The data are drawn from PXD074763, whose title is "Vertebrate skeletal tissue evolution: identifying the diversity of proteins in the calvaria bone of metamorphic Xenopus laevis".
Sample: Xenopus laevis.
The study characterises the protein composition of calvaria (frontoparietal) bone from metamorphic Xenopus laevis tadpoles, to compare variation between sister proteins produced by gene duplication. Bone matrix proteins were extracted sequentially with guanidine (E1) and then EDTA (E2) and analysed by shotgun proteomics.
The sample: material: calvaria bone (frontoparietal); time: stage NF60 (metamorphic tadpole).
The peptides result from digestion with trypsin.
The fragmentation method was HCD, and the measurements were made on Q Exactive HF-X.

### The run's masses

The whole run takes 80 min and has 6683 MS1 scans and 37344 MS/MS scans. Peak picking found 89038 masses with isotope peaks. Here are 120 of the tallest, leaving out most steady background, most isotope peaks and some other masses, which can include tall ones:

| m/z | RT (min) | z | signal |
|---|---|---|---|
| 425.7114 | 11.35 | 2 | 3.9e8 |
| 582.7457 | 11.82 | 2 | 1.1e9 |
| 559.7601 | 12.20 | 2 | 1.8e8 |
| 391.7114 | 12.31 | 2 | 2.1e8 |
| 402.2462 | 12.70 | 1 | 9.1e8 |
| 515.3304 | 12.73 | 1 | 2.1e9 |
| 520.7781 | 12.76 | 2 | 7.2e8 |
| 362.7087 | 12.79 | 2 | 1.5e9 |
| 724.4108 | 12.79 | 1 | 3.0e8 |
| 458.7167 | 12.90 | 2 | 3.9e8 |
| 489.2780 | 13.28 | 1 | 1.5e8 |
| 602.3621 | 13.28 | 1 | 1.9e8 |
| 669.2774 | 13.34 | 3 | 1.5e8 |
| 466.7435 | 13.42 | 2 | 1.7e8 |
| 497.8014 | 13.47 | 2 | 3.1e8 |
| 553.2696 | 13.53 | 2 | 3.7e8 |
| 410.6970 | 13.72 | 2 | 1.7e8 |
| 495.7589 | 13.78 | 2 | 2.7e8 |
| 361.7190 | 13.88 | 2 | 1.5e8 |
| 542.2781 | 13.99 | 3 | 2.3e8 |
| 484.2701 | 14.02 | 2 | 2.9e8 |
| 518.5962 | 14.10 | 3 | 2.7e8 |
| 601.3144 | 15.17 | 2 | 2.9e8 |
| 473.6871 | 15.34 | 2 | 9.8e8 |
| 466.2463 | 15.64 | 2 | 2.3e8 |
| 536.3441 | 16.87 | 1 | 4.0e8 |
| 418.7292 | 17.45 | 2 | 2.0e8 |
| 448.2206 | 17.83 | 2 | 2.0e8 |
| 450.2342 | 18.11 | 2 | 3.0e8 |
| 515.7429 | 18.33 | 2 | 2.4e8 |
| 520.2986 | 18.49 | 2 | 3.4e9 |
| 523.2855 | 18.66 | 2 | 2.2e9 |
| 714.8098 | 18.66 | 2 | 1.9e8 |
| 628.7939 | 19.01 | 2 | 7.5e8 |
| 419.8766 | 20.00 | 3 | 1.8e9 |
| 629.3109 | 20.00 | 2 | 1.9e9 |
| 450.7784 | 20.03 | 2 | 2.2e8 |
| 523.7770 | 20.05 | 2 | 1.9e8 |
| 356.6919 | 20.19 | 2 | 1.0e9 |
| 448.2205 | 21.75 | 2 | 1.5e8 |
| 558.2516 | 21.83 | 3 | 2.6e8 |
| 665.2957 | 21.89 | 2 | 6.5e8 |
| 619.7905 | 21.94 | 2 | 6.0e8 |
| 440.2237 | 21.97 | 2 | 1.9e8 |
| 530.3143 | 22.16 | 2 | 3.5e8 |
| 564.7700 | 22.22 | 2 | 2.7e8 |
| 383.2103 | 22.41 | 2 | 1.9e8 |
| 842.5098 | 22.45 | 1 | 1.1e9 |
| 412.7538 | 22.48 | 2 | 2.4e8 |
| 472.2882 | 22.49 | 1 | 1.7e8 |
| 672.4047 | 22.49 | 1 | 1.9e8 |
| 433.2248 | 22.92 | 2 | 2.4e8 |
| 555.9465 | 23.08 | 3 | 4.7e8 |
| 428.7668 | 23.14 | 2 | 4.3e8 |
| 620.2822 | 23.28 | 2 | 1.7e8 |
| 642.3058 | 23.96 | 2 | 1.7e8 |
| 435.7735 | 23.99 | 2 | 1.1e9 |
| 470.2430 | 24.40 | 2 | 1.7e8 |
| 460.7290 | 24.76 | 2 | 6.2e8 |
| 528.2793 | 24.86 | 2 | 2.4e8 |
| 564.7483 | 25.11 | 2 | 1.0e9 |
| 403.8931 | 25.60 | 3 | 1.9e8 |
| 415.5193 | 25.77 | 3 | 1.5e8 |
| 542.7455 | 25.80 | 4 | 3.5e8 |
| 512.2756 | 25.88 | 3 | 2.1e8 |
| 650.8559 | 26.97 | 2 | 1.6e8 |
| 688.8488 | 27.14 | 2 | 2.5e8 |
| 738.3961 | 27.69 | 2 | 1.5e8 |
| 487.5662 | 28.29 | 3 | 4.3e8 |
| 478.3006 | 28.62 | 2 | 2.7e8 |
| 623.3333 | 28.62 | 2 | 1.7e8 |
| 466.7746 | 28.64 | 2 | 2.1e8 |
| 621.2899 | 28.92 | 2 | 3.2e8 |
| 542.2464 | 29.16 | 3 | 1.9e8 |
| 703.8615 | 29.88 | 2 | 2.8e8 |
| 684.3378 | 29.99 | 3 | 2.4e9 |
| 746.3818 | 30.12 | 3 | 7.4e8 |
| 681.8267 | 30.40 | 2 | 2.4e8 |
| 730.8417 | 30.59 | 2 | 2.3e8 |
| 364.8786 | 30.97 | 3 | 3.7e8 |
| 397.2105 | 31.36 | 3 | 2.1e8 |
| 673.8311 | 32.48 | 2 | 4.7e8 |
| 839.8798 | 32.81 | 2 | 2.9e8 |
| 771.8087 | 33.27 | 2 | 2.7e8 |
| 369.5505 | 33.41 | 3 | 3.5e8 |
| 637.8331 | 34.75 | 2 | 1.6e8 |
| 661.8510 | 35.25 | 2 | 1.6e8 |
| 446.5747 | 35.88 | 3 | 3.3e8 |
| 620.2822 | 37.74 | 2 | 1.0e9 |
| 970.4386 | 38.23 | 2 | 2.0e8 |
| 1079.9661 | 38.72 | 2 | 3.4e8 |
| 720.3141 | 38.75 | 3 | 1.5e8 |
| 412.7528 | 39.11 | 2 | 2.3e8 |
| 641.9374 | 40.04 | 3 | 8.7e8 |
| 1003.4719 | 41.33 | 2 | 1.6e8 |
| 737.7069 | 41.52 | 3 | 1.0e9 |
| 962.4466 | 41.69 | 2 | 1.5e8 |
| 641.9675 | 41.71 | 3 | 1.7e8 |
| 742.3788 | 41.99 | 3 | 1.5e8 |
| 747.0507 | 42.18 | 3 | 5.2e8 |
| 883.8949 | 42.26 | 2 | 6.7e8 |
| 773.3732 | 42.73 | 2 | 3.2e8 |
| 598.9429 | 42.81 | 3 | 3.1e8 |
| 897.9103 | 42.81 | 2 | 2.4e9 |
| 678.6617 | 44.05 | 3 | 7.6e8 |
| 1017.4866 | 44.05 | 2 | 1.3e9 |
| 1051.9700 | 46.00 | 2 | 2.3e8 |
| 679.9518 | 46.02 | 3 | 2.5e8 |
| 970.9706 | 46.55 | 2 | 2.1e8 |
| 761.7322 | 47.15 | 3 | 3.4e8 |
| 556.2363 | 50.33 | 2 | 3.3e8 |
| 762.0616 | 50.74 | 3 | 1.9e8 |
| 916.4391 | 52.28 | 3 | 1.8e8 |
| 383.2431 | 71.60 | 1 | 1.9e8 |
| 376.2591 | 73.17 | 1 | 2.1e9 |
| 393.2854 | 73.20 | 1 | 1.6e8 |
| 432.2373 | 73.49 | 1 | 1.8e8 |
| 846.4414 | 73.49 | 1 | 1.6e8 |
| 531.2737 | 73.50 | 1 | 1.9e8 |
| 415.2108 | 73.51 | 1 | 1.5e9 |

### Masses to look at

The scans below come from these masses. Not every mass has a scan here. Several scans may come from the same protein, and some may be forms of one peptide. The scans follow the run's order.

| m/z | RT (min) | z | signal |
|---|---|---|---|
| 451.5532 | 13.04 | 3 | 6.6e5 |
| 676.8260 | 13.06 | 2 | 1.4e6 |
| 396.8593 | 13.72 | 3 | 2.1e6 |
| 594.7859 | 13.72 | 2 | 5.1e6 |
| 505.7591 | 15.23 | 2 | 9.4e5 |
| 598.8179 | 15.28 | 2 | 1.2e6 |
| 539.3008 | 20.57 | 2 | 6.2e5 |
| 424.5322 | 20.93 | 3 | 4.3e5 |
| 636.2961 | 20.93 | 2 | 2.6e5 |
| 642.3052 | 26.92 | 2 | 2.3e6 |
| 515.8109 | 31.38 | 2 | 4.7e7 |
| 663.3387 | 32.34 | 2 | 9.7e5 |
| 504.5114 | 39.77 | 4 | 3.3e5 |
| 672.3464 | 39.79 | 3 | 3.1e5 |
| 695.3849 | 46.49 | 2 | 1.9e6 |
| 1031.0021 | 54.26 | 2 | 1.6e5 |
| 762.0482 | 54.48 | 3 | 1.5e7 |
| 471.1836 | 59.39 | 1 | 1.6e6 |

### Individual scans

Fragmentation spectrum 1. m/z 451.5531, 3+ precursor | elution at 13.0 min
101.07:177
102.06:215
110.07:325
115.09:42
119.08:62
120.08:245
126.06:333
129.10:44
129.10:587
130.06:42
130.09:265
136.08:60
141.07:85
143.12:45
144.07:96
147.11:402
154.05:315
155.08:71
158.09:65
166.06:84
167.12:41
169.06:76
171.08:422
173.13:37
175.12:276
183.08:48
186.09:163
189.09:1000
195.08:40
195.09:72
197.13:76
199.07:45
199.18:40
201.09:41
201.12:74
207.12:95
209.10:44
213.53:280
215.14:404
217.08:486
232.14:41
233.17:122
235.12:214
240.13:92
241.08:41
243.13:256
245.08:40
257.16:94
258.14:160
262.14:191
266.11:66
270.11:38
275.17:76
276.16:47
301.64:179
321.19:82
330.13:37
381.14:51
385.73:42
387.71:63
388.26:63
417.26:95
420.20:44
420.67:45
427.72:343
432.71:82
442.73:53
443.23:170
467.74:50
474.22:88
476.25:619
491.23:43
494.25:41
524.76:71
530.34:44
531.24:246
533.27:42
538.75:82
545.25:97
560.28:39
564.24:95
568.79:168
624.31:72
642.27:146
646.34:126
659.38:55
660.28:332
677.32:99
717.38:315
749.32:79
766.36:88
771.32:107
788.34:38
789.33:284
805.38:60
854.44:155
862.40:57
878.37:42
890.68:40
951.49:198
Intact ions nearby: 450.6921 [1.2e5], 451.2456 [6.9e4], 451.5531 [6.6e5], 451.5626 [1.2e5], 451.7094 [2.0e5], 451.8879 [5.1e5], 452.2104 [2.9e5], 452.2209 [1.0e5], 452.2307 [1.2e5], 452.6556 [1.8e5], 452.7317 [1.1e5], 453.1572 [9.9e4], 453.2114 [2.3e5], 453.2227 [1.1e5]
Top hit: SEANPHAEELQK
Assignment confidence: 0.99
From: MGC68522 protein (XB5857568.L, Q6PBB8)
Fragment matches:
101.07 → imm(Q)
102.06 → imm(E)
110.07 → imm(H)
129.10 → y(1)-H2O
130.09 → y(1)-NH3
147.11 → y(1)
189.09 → a(2)
199.07 → b(2)-H2O
217.08 → b(2)
257.16 → y(2)-H2O
258.14 → y(2)-NH3
270.11 → b(3)-H2O
275.17 → y(2)
330.13 → int(AEE)
388.26 → y(3)
420.20 → int(ANPH)
427.72 → y(7)^2
467.74 → y(8)-NH3^2
476.25 → y(8)^2
524.76 → y(9)-NH3^2
533.27 → y(9)^2
560.28 → y(10)-NH3^2
564.24 → int(PHAEE)
568.79 → y(10)^2
624.31 → y(11)-H2O^2
646.34 → y(5)
677.32 → int(PHAEEL)
717.38 → y(6)
854.44 → y(7)
951.49 → y(8)

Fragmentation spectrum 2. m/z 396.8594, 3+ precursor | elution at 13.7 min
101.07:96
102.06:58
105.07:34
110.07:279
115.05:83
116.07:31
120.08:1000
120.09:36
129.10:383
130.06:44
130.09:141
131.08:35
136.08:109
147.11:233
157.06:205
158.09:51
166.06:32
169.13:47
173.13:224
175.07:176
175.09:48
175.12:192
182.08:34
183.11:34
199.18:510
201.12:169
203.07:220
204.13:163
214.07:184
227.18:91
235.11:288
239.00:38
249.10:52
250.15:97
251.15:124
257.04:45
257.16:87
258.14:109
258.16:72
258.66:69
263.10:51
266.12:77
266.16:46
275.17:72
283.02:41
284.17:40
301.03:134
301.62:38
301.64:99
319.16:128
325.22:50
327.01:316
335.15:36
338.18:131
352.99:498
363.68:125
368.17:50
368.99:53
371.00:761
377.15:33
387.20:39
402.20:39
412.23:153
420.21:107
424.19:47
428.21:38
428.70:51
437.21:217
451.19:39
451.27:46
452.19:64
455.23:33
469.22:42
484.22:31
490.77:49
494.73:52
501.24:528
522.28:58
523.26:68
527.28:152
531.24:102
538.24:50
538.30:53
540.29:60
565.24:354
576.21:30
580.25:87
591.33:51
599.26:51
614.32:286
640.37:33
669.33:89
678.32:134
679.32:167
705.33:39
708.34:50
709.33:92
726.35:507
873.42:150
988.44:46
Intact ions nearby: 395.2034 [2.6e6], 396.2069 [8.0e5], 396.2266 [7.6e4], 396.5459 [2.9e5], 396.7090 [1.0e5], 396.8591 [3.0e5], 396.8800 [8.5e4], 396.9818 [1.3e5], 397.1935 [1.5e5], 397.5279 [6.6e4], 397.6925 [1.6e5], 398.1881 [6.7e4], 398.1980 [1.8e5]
Top hit: ISDFGEQHQK
Assignment confidence: 0.99
From: Collagen alpha-1(XI) chain isoform X5 (col11a1.L, A0A8J1MXJ6)
Fragment matches:
101.07 → imm(Q)
102.06 → imm(E)
110.07 → imm(H)
120.08 → imm(F)
129.10 → y(1)-H2O
130.09 → y(1)-NH3
147.11 → y(1)
173.13 → a(2)
183.11 → b(2)-H2O
201.12 → b(2)
257.16 → y(2)-H2O
258.14 → y(2)-NH3
275.17 → y(2)
363.68 → y(6)^2
412.23 → y(3)
428.21 → y(7)-H2O^2
428.70 → y(7)-NH3^2
437.21 → y(7)^2
452.19 → int(GEQH)
494.73 → y(8)^2
522.28 → y(4)-H2O
523.26 → y(4)-NH3
538.24 → y(9)^2
540.29 → y(4)
669.33 → y(5)
708.34 → y(6)-H2O
709.33 → y(6)-NH3
726.35 → y(6)
873.42 → y(7)
988.44 → y(8)

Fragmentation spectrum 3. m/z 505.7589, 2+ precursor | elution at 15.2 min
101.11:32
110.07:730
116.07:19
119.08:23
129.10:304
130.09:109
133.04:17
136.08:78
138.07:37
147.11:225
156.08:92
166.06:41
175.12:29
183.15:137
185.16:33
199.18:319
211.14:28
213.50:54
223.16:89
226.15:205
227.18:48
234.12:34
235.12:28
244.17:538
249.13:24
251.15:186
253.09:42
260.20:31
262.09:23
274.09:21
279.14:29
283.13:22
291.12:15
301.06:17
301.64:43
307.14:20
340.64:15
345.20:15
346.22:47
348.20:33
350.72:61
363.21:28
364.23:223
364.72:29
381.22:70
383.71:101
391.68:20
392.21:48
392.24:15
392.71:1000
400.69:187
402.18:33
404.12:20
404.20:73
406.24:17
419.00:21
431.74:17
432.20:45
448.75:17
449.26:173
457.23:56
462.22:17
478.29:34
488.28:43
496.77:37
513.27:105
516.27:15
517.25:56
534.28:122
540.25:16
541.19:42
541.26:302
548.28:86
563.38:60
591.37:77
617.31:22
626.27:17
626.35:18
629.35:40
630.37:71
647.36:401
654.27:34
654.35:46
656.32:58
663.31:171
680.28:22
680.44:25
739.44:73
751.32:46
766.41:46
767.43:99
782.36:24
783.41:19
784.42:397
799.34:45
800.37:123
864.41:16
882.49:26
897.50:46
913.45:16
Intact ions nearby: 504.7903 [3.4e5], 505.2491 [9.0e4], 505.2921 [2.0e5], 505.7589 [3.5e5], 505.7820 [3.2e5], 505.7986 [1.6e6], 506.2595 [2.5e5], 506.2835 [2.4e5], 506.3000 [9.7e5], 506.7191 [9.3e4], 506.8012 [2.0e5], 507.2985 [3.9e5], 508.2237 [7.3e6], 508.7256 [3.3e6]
Top hit: PLHDGC[Carbamidomethyl]ALK
Assignment confidence: 0.99
From: Collagen alpha-1(XI) chain isoform X5 (col11a1.L, A0A8J1MXJ6)
Fragment matches:
101.11 → imm(K)
110.07 → imm(H)
129.10 → y(1)-H2O
130.09 → y(1)-NH3
133.04 → imm(C(cam))
147.11 → y(1)
183.15 → a(2)
211.14 → b(2)
260.20 → y(2)
340.64 → b(6)^2
348.20 → b(3)
391.68 → y(7)-H2O^2
400.69 → y(7)^2
402.18 → int(GC[Carbamidomethyl]AL)
404.12 → int(DGC[Carbamidomethyl]A)
457.23 → y(8)^2
548.28 → y(5)
663.31 → y(6)
680.28 → b(6)
751.32 → b(7)
782.36 → y(7)-H2O
800.37 → y(7)
864.41 → b(8)
913.45 → y(8)

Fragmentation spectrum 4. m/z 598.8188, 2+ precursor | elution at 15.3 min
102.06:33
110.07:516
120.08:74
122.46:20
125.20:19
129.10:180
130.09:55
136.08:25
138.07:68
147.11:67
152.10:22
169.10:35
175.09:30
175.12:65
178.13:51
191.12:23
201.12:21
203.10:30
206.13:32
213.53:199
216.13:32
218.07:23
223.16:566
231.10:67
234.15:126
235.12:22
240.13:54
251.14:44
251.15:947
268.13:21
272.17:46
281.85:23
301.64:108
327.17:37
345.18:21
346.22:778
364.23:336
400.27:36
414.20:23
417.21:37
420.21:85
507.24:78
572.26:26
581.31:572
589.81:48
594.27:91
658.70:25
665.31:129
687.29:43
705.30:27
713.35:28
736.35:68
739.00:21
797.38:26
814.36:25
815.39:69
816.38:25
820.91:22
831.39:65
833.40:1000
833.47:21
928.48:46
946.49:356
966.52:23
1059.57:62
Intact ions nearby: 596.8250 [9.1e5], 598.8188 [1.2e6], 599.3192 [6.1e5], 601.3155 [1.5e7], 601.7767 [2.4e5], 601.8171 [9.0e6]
Top hit: HLIPAASSGESK
Assignment confidence: 0.99
From: 14-3-3 protein epsilon (ywhae.S, O57468)
Fragment matches:
102.06 → imm(E)
110.07 → imm(H)
129.10 → y(1)-H2O
130.09 → y(1)-NH3
147.11 → y(1)
169.10 → int(PA)
216.13 → y(2)-H2O
223.16 → a(2)
234.15 → y(2)
240.13 → int(PAA)
251.15 → b(2)
327.17 → int(PAAS)
345.18 → y(3)-H2O
346.22 → b(3)-H2O
364.23 → b(3)
414.20 → int(PAASS)
417.21 → y(9)^2
420.21 → y(4)
507.24 → y(5)
589.81 → precursor-H2O^2
594.27 → y(6)
665.31 → y(7)
736.35 → y(8)
815.39 → y(9)-H2O
816.38 → y(9)-NH3
833.40 → y(9)
928.48 → y(10)-H2O
946.49 → y(10)
1059.57 → y(11)

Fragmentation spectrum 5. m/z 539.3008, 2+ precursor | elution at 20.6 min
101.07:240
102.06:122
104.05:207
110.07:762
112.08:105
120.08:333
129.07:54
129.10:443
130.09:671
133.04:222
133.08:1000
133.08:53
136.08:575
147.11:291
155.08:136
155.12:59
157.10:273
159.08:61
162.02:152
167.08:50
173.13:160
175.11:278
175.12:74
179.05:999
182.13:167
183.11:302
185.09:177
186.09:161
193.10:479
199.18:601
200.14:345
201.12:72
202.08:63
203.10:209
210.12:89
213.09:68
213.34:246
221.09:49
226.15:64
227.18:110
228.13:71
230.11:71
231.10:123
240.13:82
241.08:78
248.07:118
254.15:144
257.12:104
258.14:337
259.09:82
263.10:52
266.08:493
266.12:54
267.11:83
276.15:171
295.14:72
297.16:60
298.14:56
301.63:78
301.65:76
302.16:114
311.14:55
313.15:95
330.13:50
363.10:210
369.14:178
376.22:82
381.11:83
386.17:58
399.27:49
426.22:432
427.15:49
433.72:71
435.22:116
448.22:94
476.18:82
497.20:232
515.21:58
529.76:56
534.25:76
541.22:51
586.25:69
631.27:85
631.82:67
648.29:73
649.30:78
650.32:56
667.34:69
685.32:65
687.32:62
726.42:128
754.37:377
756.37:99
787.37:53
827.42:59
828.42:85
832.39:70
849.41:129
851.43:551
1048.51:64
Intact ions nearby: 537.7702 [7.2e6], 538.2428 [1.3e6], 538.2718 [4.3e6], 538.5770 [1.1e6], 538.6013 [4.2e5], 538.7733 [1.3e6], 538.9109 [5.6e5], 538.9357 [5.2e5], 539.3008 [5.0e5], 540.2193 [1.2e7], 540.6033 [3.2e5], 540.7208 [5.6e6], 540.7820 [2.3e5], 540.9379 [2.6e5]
Top hit: LLPSQYTQK
Assignment confidence: 0.75
From: Prosaposin (psap.L, A0A8J1L4M5), if the peptide is right
Fragment matches:
101.07 → imm(Q)
129.10 → y(1)-H2O
130.09 → y(1)-NH3
136.08 → imm(Y)
147.11 → y(1)
199.18 → a(2)
227.18 → b(2)
258.14 → y(2)-NH3
295.14 → int(PSQ-H2O)
313.15 → int(PSQ)
376.22 → y(3)
426.22 → y(7)^2
650.32 → y(5)-NH3
667.34 → y(5)
754.37 → y(6)
851.43 → y(7)

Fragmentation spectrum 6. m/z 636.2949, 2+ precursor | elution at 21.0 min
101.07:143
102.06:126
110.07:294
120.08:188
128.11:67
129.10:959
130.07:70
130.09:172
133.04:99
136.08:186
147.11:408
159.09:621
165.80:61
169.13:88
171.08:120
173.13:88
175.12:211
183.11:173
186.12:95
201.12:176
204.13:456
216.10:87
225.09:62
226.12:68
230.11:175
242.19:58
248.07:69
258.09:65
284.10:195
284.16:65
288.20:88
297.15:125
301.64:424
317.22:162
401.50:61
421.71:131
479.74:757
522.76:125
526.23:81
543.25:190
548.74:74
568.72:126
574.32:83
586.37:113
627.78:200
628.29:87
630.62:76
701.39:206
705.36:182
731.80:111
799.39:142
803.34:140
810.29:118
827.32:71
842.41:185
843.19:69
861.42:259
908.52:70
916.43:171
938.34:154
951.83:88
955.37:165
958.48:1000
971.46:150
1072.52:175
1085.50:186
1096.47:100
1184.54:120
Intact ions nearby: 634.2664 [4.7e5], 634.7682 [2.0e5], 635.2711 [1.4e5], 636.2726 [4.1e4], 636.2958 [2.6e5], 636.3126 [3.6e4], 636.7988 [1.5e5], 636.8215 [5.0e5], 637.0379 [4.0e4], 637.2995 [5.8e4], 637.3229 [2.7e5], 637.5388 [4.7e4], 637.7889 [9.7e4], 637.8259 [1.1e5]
Top hit: WNEHMEQLGK
Assignment confidence: 0.99
From: MGC68522 protein (XB5857568.L, Q6PBB8)
Fragment matches:
101.07 → imm(Q)
102.06 → imm(E)
110.07 → imm(H)
129.10 → y(1)-H2O
130.09 → y(1)-NH3
147.11 → y(1)
159.09 → imm(W)
186.12 → y(2)-H2O
204.13 → y(2)
284.10 → b(2)-NH3
317.22 → y(3)
421.71 → y(7)^2
543.25 → y(9)^2
574.32 → y(5)
627.78 → precursor-NH3^2
705.36 → y(6)
810.29 → b(6)-NH3
827.32 → b(6)
842.41 → y(7)
938.34 → b(7)-NH3
955.37 → b(7)
971.46 → y(8)
1085.50 → y(9)

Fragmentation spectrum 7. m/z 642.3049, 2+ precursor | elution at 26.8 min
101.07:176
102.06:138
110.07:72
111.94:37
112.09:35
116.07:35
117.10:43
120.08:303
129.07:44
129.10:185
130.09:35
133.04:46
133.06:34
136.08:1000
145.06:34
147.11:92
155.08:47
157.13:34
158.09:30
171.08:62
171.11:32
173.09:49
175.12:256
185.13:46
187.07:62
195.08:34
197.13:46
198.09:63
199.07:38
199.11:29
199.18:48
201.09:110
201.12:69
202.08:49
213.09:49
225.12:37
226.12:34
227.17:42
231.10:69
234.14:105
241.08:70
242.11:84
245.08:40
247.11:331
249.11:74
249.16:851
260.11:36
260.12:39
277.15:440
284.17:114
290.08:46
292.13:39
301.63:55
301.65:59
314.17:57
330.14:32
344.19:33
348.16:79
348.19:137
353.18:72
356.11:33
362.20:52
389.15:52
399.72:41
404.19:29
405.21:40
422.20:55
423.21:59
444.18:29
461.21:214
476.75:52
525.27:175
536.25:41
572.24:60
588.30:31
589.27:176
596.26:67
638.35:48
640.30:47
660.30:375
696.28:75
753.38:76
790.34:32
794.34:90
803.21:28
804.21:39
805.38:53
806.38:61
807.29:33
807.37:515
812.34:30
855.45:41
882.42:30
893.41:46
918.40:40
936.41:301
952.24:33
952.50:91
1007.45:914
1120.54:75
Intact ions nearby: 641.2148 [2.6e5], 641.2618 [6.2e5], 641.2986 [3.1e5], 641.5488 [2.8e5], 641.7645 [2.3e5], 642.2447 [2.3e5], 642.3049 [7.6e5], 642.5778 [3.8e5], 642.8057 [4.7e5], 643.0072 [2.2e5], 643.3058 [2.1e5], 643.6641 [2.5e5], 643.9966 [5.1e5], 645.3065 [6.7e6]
Top hit: YLAEFAQGNDR
Assignment confidence: 0.99
From: 14-3-3 protein epsilon (ywhae.S, O57468)
Fragment matches:
101.07 → imm(Q)
102.06 → imm(E)
112.09 → imm(R-NH3)
120.08 → imm(F)
136.08 → imm(Y)
157.13 → int(LA-CO)
158.09 → y(1)-NH3
173.09 → int(AE-CO)
175.12 → y(1)
185.13 → int(LA)
201.09 → int(AE)
249.16 → a(2)
277.15 → b(2)
314.17 → int(LAE)
330.14 → int(AEF-H2O)
348.16 → int(AEF)
348.19 → b(3)
404.19 → y(3)
444.18 → y(4)-NH3
461.21 → y(4)
572.24 → y(5)-NH3
589.27 → y(5)
660.30 → y(6)
790.34 → y(7)-NH3
805.38 → b(7)-H2O
807.37 → y(7)
918.40 → y(8)-H2O
936.41 → y(8)
1007.45 → y(9)
1120.54 → y(10)
Another precursor seems to contribute: DC[Carbamidomethyl]C[Carbamidomethyl]HDDM[Oxidation]FEC[Carbamidomethyl]MTER, charge 3, m/z 641.21; its peaks: y(3) 405.21, y(4) 536.25, y(5) 696.28, b(6) 803.21

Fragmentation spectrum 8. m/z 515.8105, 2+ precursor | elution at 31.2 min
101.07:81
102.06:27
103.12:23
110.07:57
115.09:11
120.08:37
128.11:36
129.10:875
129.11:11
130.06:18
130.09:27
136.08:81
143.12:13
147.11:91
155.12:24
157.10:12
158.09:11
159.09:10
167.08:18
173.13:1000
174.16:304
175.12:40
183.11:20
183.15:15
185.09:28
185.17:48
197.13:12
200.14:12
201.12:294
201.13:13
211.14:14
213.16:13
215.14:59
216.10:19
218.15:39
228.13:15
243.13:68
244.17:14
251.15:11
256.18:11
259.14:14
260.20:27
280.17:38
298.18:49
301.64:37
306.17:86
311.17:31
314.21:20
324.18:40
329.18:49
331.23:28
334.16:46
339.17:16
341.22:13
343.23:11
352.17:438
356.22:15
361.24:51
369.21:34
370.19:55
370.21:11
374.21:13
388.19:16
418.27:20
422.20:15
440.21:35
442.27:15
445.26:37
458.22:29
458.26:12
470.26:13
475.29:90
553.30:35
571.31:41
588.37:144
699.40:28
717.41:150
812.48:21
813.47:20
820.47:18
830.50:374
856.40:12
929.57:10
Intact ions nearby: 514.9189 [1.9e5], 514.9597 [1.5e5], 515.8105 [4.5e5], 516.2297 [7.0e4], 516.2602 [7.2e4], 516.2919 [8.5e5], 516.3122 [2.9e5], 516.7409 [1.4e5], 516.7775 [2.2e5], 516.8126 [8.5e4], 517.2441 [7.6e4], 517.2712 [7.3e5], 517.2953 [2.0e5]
Top hit: TVLEINTLK
Assignment confidence: 0.99
From: Collagen alpha-1(XI) chain isoform X5 (col11a1.L, A0A8J1MXJ6)
Fragment matches:
102.06 → imm(E)
129.10 → y(1)-H2O
130.09 → y(1)-NH3
147.11 → y(1)
173.13 → a(2)
183.11 → b(2)-H2O
185.17 → int(VL-CO)
197.13 → int(TL-H2O)
200.14 → int(IN-CO)
201.12 → b(2)
213.16 → int(VL)
215.14 → int(TL)
216.10 → int(NT)
228.13 → int(IN)
243.13 → int(LE)
260.20 → y(2)
311.17 → int(INT-H2O)
314.21 → b(3)
329.18 → int(INT)
343.23 → y(3)-H2O
356.22 → int(LEI)
361.24 → y(3)
442.27 → int(INTL)
458.22 → int(EINT)
458.26 → y(4)-NH3
470.26 → int(LEIN)
475.29 → y(4)
588.37 → y(5)
699.40 → y(6)-H2O
717.41 → y(6)
812.48 → y(7)-H2O
813.47 → y(7)-NH3
830.50 → y(7)
929.57 → y(8)

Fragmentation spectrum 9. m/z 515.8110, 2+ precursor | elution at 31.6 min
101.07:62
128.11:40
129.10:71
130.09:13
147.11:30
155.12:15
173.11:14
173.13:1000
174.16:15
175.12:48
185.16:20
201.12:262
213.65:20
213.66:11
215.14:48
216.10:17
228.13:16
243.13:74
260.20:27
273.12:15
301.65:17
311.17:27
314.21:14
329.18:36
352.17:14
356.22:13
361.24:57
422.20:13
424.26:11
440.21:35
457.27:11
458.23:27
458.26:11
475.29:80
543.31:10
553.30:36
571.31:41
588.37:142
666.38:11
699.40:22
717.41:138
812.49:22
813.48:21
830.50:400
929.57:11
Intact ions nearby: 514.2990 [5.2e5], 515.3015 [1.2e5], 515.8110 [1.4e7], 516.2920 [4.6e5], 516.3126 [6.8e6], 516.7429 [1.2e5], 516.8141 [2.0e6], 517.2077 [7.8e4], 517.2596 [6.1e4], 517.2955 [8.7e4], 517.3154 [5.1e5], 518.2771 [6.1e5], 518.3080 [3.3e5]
The same precursor as scan 8 and at about the same time. Shared peaks include scan 8's y(1), y(2), y(3), y(4), y(5), y(6), y(7) and y(8).
Top hit: TVLEINTLK
Assignment confidence: 0.99
From: Collagen alpha-1(XI) chain isoform X5 (col11a1.L, A0A8J1MXJ6)
Fragment matches:
129.10 → y(1)-H2O
130.09 → y(1)-NH3
147.11 → y(1)
173.13 → a(2)
201.12 → b(2)
215.14 → int(TL)
216.10 → int(NT)
228.13 → int(IN)
243.13 → int(LE)
260.20 → y(2)
311.17 → int(INT-H2O)
314.21 → b(3)
329.18 → int(INT)
356.22 → int(LEI)
361.24 → y(3)
457.27 → y(4)-H2O
458.23 → int(EINT)
458.26 → y(4)-NH3
475.29 → y(4)
588.37 → y(5)
699.40 → y(6)-H2O
717.41 → y(6)
812.49 → y(7)-H2O
813.48 → y(7)-NH3
830.50 → y(7)
929.57 → y(8)

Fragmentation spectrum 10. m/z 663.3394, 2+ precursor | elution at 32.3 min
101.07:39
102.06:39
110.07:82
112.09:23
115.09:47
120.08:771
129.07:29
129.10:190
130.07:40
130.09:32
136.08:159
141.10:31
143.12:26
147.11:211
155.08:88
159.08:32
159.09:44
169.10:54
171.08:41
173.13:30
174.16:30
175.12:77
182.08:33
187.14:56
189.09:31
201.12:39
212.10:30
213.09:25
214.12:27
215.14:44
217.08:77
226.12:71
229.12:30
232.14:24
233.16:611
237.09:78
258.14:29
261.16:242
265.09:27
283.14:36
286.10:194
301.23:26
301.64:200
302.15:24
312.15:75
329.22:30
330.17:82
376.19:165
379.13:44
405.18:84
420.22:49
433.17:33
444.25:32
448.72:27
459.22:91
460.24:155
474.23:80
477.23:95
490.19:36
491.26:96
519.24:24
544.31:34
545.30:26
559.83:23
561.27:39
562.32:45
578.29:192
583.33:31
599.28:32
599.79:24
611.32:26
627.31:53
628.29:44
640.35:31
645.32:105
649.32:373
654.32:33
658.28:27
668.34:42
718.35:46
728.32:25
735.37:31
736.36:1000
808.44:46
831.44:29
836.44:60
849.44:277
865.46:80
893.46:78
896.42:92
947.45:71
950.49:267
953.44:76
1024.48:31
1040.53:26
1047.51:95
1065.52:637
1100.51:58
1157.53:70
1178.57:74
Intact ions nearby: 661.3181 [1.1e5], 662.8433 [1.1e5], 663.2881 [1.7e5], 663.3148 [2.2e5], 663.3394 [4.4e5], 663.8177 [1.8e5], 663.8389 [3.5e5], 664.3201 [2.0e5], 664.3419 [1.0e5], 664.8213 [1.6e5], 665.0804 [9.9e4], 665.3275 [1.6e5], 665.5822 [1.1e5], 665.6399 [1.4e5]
Top hit: FLDTLSASATSGR
Assignment confidence: 0.99
From: MGC68522 protein (XB5857568.L, Q6PBB8)
Fragment matches:
112.09 → imm(R-NH3)
120.08 → imm(F)
159.08 → int(SA)
171.08 → int(TS-H2O)
173.13 → int(LS-CO)
175.12 → y(1)
187.14 → int(TL-CO)
189.09 → int(TS)
201.12 → int(LS)
215.14 → int(TL)
217.08 → int(DT)
229.12 → int(LD)
232.14 → y(2)
233.16 → a(2)
261.16 → b(2)
302.15 → y(3)-NH3
312.15 → int(LDT-H2O)
330.17 → int(LDT)
376.19 → b(3)
420.22 → y(4)
459.22 → b(4)-H2O
474.23 → y(5)-NH3
477.23 → b(4)
491.26 → y(5)
561.27 → y(6)-NH3
578.29 → y(6)
649.32 → y(7)
718.35 → y(8)-H2O
736.36 → y(8)
831.44 → y(9)-H2O
849.44 → y(9)
950.49 → y(10)
1047.51 → y(11)-H2O
1065.52 → y(11)

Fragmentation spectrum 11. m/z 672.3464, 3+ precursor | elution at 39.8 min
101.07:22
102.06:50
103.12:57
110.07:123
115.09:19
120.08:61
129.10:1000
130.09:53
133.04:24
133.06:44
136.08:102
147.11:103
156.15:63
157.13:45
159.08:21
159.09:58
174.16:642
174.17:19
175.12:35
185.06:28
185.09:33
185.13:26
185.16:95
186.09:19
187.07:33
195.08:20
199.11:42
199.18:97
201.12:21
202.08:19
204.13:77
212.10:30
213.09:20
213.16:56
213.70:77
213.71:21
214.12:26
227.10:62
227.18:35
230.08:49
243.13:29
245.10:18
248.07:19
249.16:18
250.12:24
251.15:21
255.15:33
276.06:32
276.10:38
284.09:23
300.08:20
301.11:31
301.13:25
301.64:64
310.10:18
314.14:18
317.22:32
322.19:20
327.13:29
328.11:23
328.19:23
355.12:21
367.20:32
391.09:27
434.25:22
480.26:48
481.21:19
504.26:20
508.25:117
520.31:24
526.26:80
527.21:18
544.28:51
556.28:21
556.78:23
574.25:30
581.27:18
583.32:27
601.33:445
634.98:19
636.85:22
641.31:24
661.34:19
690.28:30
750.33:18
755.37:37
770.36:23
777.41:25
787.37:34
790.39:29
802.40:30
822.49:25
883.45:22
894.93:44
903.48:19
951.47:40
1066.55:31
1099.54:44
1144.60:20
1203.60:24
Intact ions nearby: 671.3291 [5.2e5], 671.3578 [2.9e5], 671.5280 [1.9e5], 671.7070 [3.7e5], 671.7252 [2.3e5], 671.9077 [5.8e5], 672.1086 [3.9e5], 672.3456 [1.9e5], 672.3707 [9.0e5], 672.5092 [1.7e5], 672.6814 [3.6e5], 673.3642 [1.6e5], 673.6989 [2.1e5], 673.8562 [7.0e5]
Top hit: ILGEHYVHYLENTEIGK
Assignment confidence: 0.99
From: MGC68522 protein (XB5857568.L, Q6PBB8)
Fragment matches:
102.06 → imm(E)
110.07 → imm(H)
129.10 → y(1)-H2O
130.09 → y(1)-NH3
136.08 → imm(Y)
147.11 → y(1)
199.18 → a(2)
204.13 → y(2)
227.18 → b(2)
317.22 → y(3)
556.78 → b(9)^2
661.34 → y(6)
790.39 → y(7)
894.93 → y(15)^2
903.48 → y(8)
951.47 → y(16)^2
1066.55 → y(9)
1203.60 → y(10)

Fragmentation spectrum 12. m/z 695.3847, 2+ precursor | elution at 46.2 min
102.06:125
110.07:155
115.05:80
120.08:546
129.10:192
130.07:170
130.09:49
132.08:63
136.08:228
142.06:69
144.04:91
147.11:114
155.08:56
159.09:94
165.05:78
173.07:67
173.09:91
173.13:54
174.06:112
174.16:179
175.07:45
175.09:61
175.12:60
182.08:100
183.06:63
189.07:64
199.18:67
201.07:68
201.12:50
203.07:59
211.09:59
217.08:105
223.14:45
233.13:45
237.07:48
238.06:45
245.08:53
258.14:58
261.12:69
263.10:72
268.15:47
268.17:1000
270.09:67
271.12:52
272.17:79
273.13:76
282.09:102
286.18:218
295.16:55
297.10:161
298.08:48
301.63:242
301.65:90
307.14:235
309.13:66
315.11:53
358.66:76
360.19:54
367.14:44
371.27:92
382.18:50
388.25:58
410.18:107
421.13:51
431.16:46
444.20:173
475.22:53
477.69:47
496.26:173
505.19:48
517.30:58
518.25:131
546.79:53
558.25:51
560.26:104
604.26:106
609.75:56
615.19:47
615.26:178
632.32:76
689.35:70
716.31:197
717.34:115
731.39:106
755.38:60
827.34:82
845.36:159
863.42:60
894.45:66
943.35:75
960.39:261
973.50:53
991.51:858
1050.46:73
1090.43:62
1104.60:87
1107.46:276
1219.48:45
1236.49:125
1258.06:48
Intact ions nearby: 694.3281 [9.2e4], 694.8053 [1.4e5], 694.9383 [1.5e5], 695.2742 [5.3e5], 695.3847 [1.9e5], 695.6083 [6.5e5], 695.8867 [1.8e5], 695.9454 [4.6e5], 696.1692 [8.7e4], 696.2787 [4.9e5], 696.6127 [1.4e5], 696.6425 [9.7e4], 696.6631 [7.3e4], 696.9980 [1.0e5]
Top hit: ATLLPYVDELQK
Assignment confidence: 0.99
From: MGC68522 protein (XB5857568.L, Q6PBB8)
Fragment matches:
102.06 → imm(E)
129.10 → y(1)-H2O
130.09 → y(1)-NH3
136.08 → imm(Y)
147.11 → y(1)
155.08 → b(2)-H2O
173.09 → b(2)
258.14 → y(2)-NH3
268.17 → b(3)-H2O
286.18 → b(3)
360.19 → int(PYV)
388.25 → y(3)
475.22 → int(PYVD)
496.26 → y(8)^2
517.30 → y(4)
604.26 → int(PYVDE)
632.32 → y(5)
731.39 → y(6)
894.45 → y(7)
973.50 → y(8)-H2O
991.51 → y(8)
1104.60 → y(9)

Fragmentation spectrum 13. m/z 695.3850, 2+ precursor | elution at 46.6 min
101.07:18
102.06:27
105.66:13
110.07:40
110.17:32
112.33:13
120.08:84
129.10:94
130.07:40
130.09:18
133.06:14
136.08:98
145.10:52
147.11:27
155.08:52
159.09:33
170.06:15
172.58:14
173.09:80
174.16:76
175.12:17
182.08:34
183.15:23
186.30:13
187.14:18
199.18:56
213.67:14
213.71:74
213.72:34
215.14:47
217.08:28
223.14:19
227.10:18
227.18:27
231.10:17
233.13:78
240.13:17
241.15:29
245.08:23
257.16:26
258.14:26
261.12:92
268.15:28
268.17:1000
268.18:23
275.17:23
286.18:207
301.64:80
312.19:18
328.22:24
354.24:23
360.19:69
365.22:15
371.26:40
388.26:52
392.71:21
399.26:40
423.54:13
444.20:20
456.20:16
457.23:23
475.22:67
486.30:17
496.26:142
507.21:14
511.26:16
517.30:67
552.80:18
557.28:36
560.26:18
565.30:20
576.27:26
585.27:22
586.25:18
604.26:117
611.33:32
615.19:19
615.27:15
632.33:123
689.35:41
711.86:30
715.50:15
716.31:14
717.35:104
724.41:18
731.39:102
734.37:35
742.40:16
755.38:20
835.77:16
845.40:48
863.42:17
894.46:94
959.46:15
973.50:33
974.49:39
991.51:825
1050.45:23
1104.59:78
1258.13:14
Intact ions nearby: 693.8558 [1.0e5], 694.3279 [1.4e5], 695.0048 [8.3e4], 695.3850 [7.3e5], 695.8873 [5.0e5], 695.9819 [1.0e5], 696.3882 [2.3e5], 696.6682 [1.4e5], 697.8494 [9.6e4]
Same precursor as scan 12 and at about the same time. The peaks in common include scan 12's y(3), y(4), y(5), y(6), y(7), y(8), y(8)^2 and y(9).
Top hit: ATLLPYVDELQK
Assignment confidence: 0.99
From: MGC68522 protein (XB5857568.L, Q6PBB8)
Fragment matches:
101.07 → imm(Q)
102.06 → imm(E)
129.10 → y(1)-H2O
130.09 → y(1)-NH3
136.08 → imm(Y)
145.10 → a(2)
147.11 → y(1)
155.08 → b(2)-H2O
173.09 → b(2)
187.14 → int(TL-CO)
199.18 → int(LL-CO)
215.14 → int(TL)
217.08 → int(DE-CO)
227.18 → int(LL)
233.13 → int(PY-CO)
245.08 → int(DE)
257.16 → y(2)-H2O
258.14 → y(2)-NH3
261.12 → int(PY)
268.17 → b(3)-H2O
275.17 → y(2)
286.18 → b(3)
328.22 → int(TLL)
360.19 → int(PYV)
371.26 → a(4)
388.26 → y(3)
399.26 → b(4)
457.23 → int(VDEL)
475.22 → int(PYVD)
496.26 → y(8)^2
507.21 → int(YVDE)
517.30 → y(4)
552.80 → y(9)^2
604.26 → int(PYVDE)
632.33 → y(5)
717.35 → int(PYVDEL)
731.39 → y(6)
894.46 → y(7)
973.50 → y(8)-H2O
974.49 → y(8)-NH3
991.51 → y(8)
1104.59 → y(9)

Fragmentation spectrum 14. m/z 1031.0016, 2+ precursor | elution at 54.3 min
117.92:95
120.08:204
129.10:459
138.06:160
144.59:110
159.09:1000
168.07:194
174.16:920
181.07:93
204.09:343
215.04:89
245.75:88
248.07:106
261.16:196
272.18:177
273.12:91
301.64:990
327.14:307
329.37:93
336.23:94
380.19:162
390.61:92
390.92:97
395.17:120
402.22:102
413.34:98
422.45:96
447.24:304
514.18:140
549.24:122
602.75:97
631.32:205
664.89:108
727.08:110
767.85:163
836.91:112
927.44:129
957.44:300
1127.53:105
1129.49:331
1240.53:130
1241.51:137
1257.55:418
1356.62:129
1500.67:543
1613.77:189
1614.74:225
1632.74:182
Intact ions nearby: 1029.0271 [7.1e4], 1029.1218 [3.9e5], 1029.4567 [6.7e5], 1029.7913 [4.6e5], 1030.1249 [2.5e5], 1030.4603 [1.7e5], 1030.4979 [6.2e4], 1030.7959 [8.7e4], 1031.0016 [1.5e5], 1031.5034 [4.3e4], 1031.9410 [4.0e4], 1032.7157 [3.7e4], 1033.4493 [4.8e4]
Top hit: LFWLGSVQGDYYGEQAAR at M+1
Assignment confidence: 0.90
From: Melanoma-derived growth regulatory protein (mia.L, A0A8J0TJC6)
Fragment matches:
120.08 → imm(F)
159.09 → imm(W)
261.16 → b(2)
447.24 → b(3)
631.32 → y(6)
957.44 → y(8)
1129.49 → y(10)
1240.53 → y(11)-NH3
1257.55 → y(11)
1356.62 → y(12)
1500.67 → y(14)
1613.77 → y(15)

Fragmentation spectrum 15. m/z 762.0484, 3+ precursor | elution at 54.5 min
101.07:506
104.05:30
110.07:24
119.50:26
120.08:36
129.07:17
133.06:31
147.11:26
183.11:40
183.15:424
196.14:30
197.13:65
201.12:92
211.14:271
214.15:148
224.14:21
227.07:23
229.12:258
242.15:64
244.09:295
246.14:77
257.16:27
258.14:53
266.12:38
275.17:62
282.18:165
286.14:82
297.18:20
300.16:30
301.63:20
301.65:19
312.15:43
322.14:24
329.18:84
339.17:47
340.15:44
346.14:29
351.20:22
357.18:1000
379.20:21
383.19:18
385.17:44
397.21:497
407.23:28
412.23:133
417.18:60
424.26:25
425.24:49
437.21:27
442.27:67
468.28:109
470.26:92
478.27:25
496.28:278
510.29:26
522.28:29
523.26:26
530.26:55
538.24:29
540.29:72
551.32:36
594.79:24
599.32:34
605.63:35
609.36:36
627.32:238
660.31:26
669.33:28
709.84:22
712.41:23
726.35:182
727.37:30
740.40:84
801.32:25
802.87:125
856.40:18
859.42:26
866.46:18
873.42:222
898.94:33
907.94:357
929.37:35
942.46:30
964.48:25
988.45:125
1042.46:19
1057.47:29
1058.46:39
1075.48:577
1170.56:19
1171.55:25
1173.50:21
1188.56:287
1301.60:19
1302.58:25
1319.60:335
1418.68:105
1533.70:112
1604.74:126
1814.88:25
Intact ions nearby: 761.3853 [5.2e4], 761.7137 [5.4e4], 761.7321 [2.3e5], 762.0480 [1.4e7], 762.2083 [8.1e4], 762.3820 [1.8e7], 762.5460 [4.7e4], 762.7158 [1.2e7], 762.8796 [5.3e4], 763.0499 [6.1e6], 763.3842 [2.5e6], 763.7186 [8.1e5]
Relative to scan 2, the neutral mass is about 1095.57 Da heavier. Recurring here: that scan's y(3), y(4), y(5), y(6), y(7), y(7)^2, y(8) and y(9)^2.
Top hit: IDQLPIADVMISDFGEQHQK
Assignment confidence: 0.99
From: Collagen alpha-1(XI) chain isoform X5 (col11a1.L, A0A8J1MXJ6)
Fragment matches:
101.07 → imm(Q)
104.05 → imm(M)
110.07 → imm(H)
120.08 → imm(F)
147.11 → y(1)
183.15 → int(LP-CO)
201.12 → a(2)
211.14 → int(LP)
214.15 → int(QL-CO)
229.12 → b(2)
242.15 → int(QL)
244.09 → int(DQ)
257.16 → y(2)-H2O
258.14 → y(2)-NH3
266.12 → int(QH)
275.17 → y(2)
282.18 → int(PIA)
286.14 → int(ADV)
300.16 → int(IAD)
329.18 → a(3)
339.17 → b(3)-H2O
340.15 → b(3)-NH3
346.14 → int(DVM)
357.18 → b(3)
397.21 → int(PIAD)
412.23 → y(3)
417.18 → int(ADVM)
437.21 → y(7)^2
442.27 → a(4)
470.26 → b(4)
496.28 → int(PIADV)
522.28 → y(4)-H2O
523.26 → y(4)-NH3
538.24 → y(9)^2
540.29 → y(4)
594.79 → y(10)^2
627.32 → int(PIADVM)
660.31 → y(11)^2
669.33 → y(5)
709.84 → y(12)^2
726.35 → y(6)
802.87 → y(14)^2
856.40 → y(7)-NH3
859.42 → y(15)^2
866.46 → b(8)
873.42 → y(7)
898.94 → y(16)-H2O^2
907.94 → y(16)^2
964.48 → y(17)^2
988.45 → y(8)
1057.47 → y(9)-H2O
1058.46 → y(9)-NH3
1075.48 → y(9)
1170.56 → y(10)-H2O
1171.55 → y(10)-H2O 13C
1188.56 → y(10)
1301.60 → y(11)-H2O
1302.58 → y(11)-NH3
1319.60 → y(11)
1418.68 → y(12)
1533.70 → y(13)
1604.74 → y(14)
1814.88 → y(16)

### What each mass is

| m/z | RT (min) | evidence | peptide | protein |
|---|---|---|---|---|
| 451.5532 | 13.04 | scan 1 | SEANPHAEELQK | MGC68522 protein (Q6PBB8) |
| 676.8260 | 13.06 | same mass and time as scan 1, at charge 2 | SEANPHAEELQK | MGC68522 protein (Q6PBB8) |
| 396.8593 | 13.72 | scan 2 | ISDFGEQHQK | col11a1.L |
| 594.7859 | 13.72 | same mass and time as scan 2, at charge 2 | ISDFGEQHQK | col11a1.L |
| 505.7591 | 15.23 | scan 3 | PLHDGC[Carbamidomethyl]ALK | col11a1.L |
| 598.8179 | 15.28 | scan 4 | HLIPAASSGESK | ywhae.S |
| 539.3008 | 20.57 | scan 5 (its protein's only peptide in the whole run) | LLPSQYTQK (uncertain) | psap.L, if the peptide is right (rests on one peptide) |
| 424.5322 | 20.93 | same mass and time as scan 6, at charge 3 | WNEHMEQLGK | MGC68522 protein (Q6PBB8) |
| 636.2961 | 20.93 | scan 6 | WNEHMEQLGK | MGC68522 protein (Q6PBB8) |
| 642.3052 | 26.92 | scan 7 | YLAEFAQGNDR | ywhae.S |
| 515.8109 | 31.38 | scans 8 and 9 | TVLEINTLK | col11a1.L |
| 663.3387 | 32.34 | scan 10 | FLDTLSASATSGR | MGC68522 protein (Q6PBB8) |
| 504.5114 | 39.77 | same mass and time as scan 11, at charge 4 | ILGEHYVHYLENTEIGK | MGC68522 protein (Q6PBB8) |
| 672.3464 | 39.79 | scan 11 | ILGEHYVHYLENTEIGK | MGC68522 protein (Q6PBB8) |
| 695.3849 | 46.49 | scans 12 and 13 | ATLLPYVDELQK | MGC68522 protein (Q6PBB8) |
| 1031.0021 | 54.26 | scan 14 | LFWLGSVQGDYYGEQAAR at M+1 | mia.L |
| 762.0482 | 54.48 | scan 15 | IDQLPIADVMISDFGEQHQK | col11a1.L |
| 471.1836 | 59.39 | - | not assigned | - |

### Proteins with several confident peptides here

- Scans 1, 6, 10, 11, 12 and 13: 5 peptides of MGC68522 protein (XB5857568.L, Q6PBB8). These scans cover residues 43-59, 118-127, 147-159, 171-182 and 222-233 of its 250 residues.
- Scans 2, 3, 8, 9 and 15: 4 peptides of Collagen alpha-1(XI) chain isoform X5 (col11a1.L, A0A8J1MXJ6). These scans cover residues 1812-1820 and 1826-1854 of its 1866 residues.
- Scans 4 and 7: 2 peptides of 14-3-3 protein epsilon (ywhae.S, O57468). These scans cover residues 107-118 and 131-141 of its 255 residues.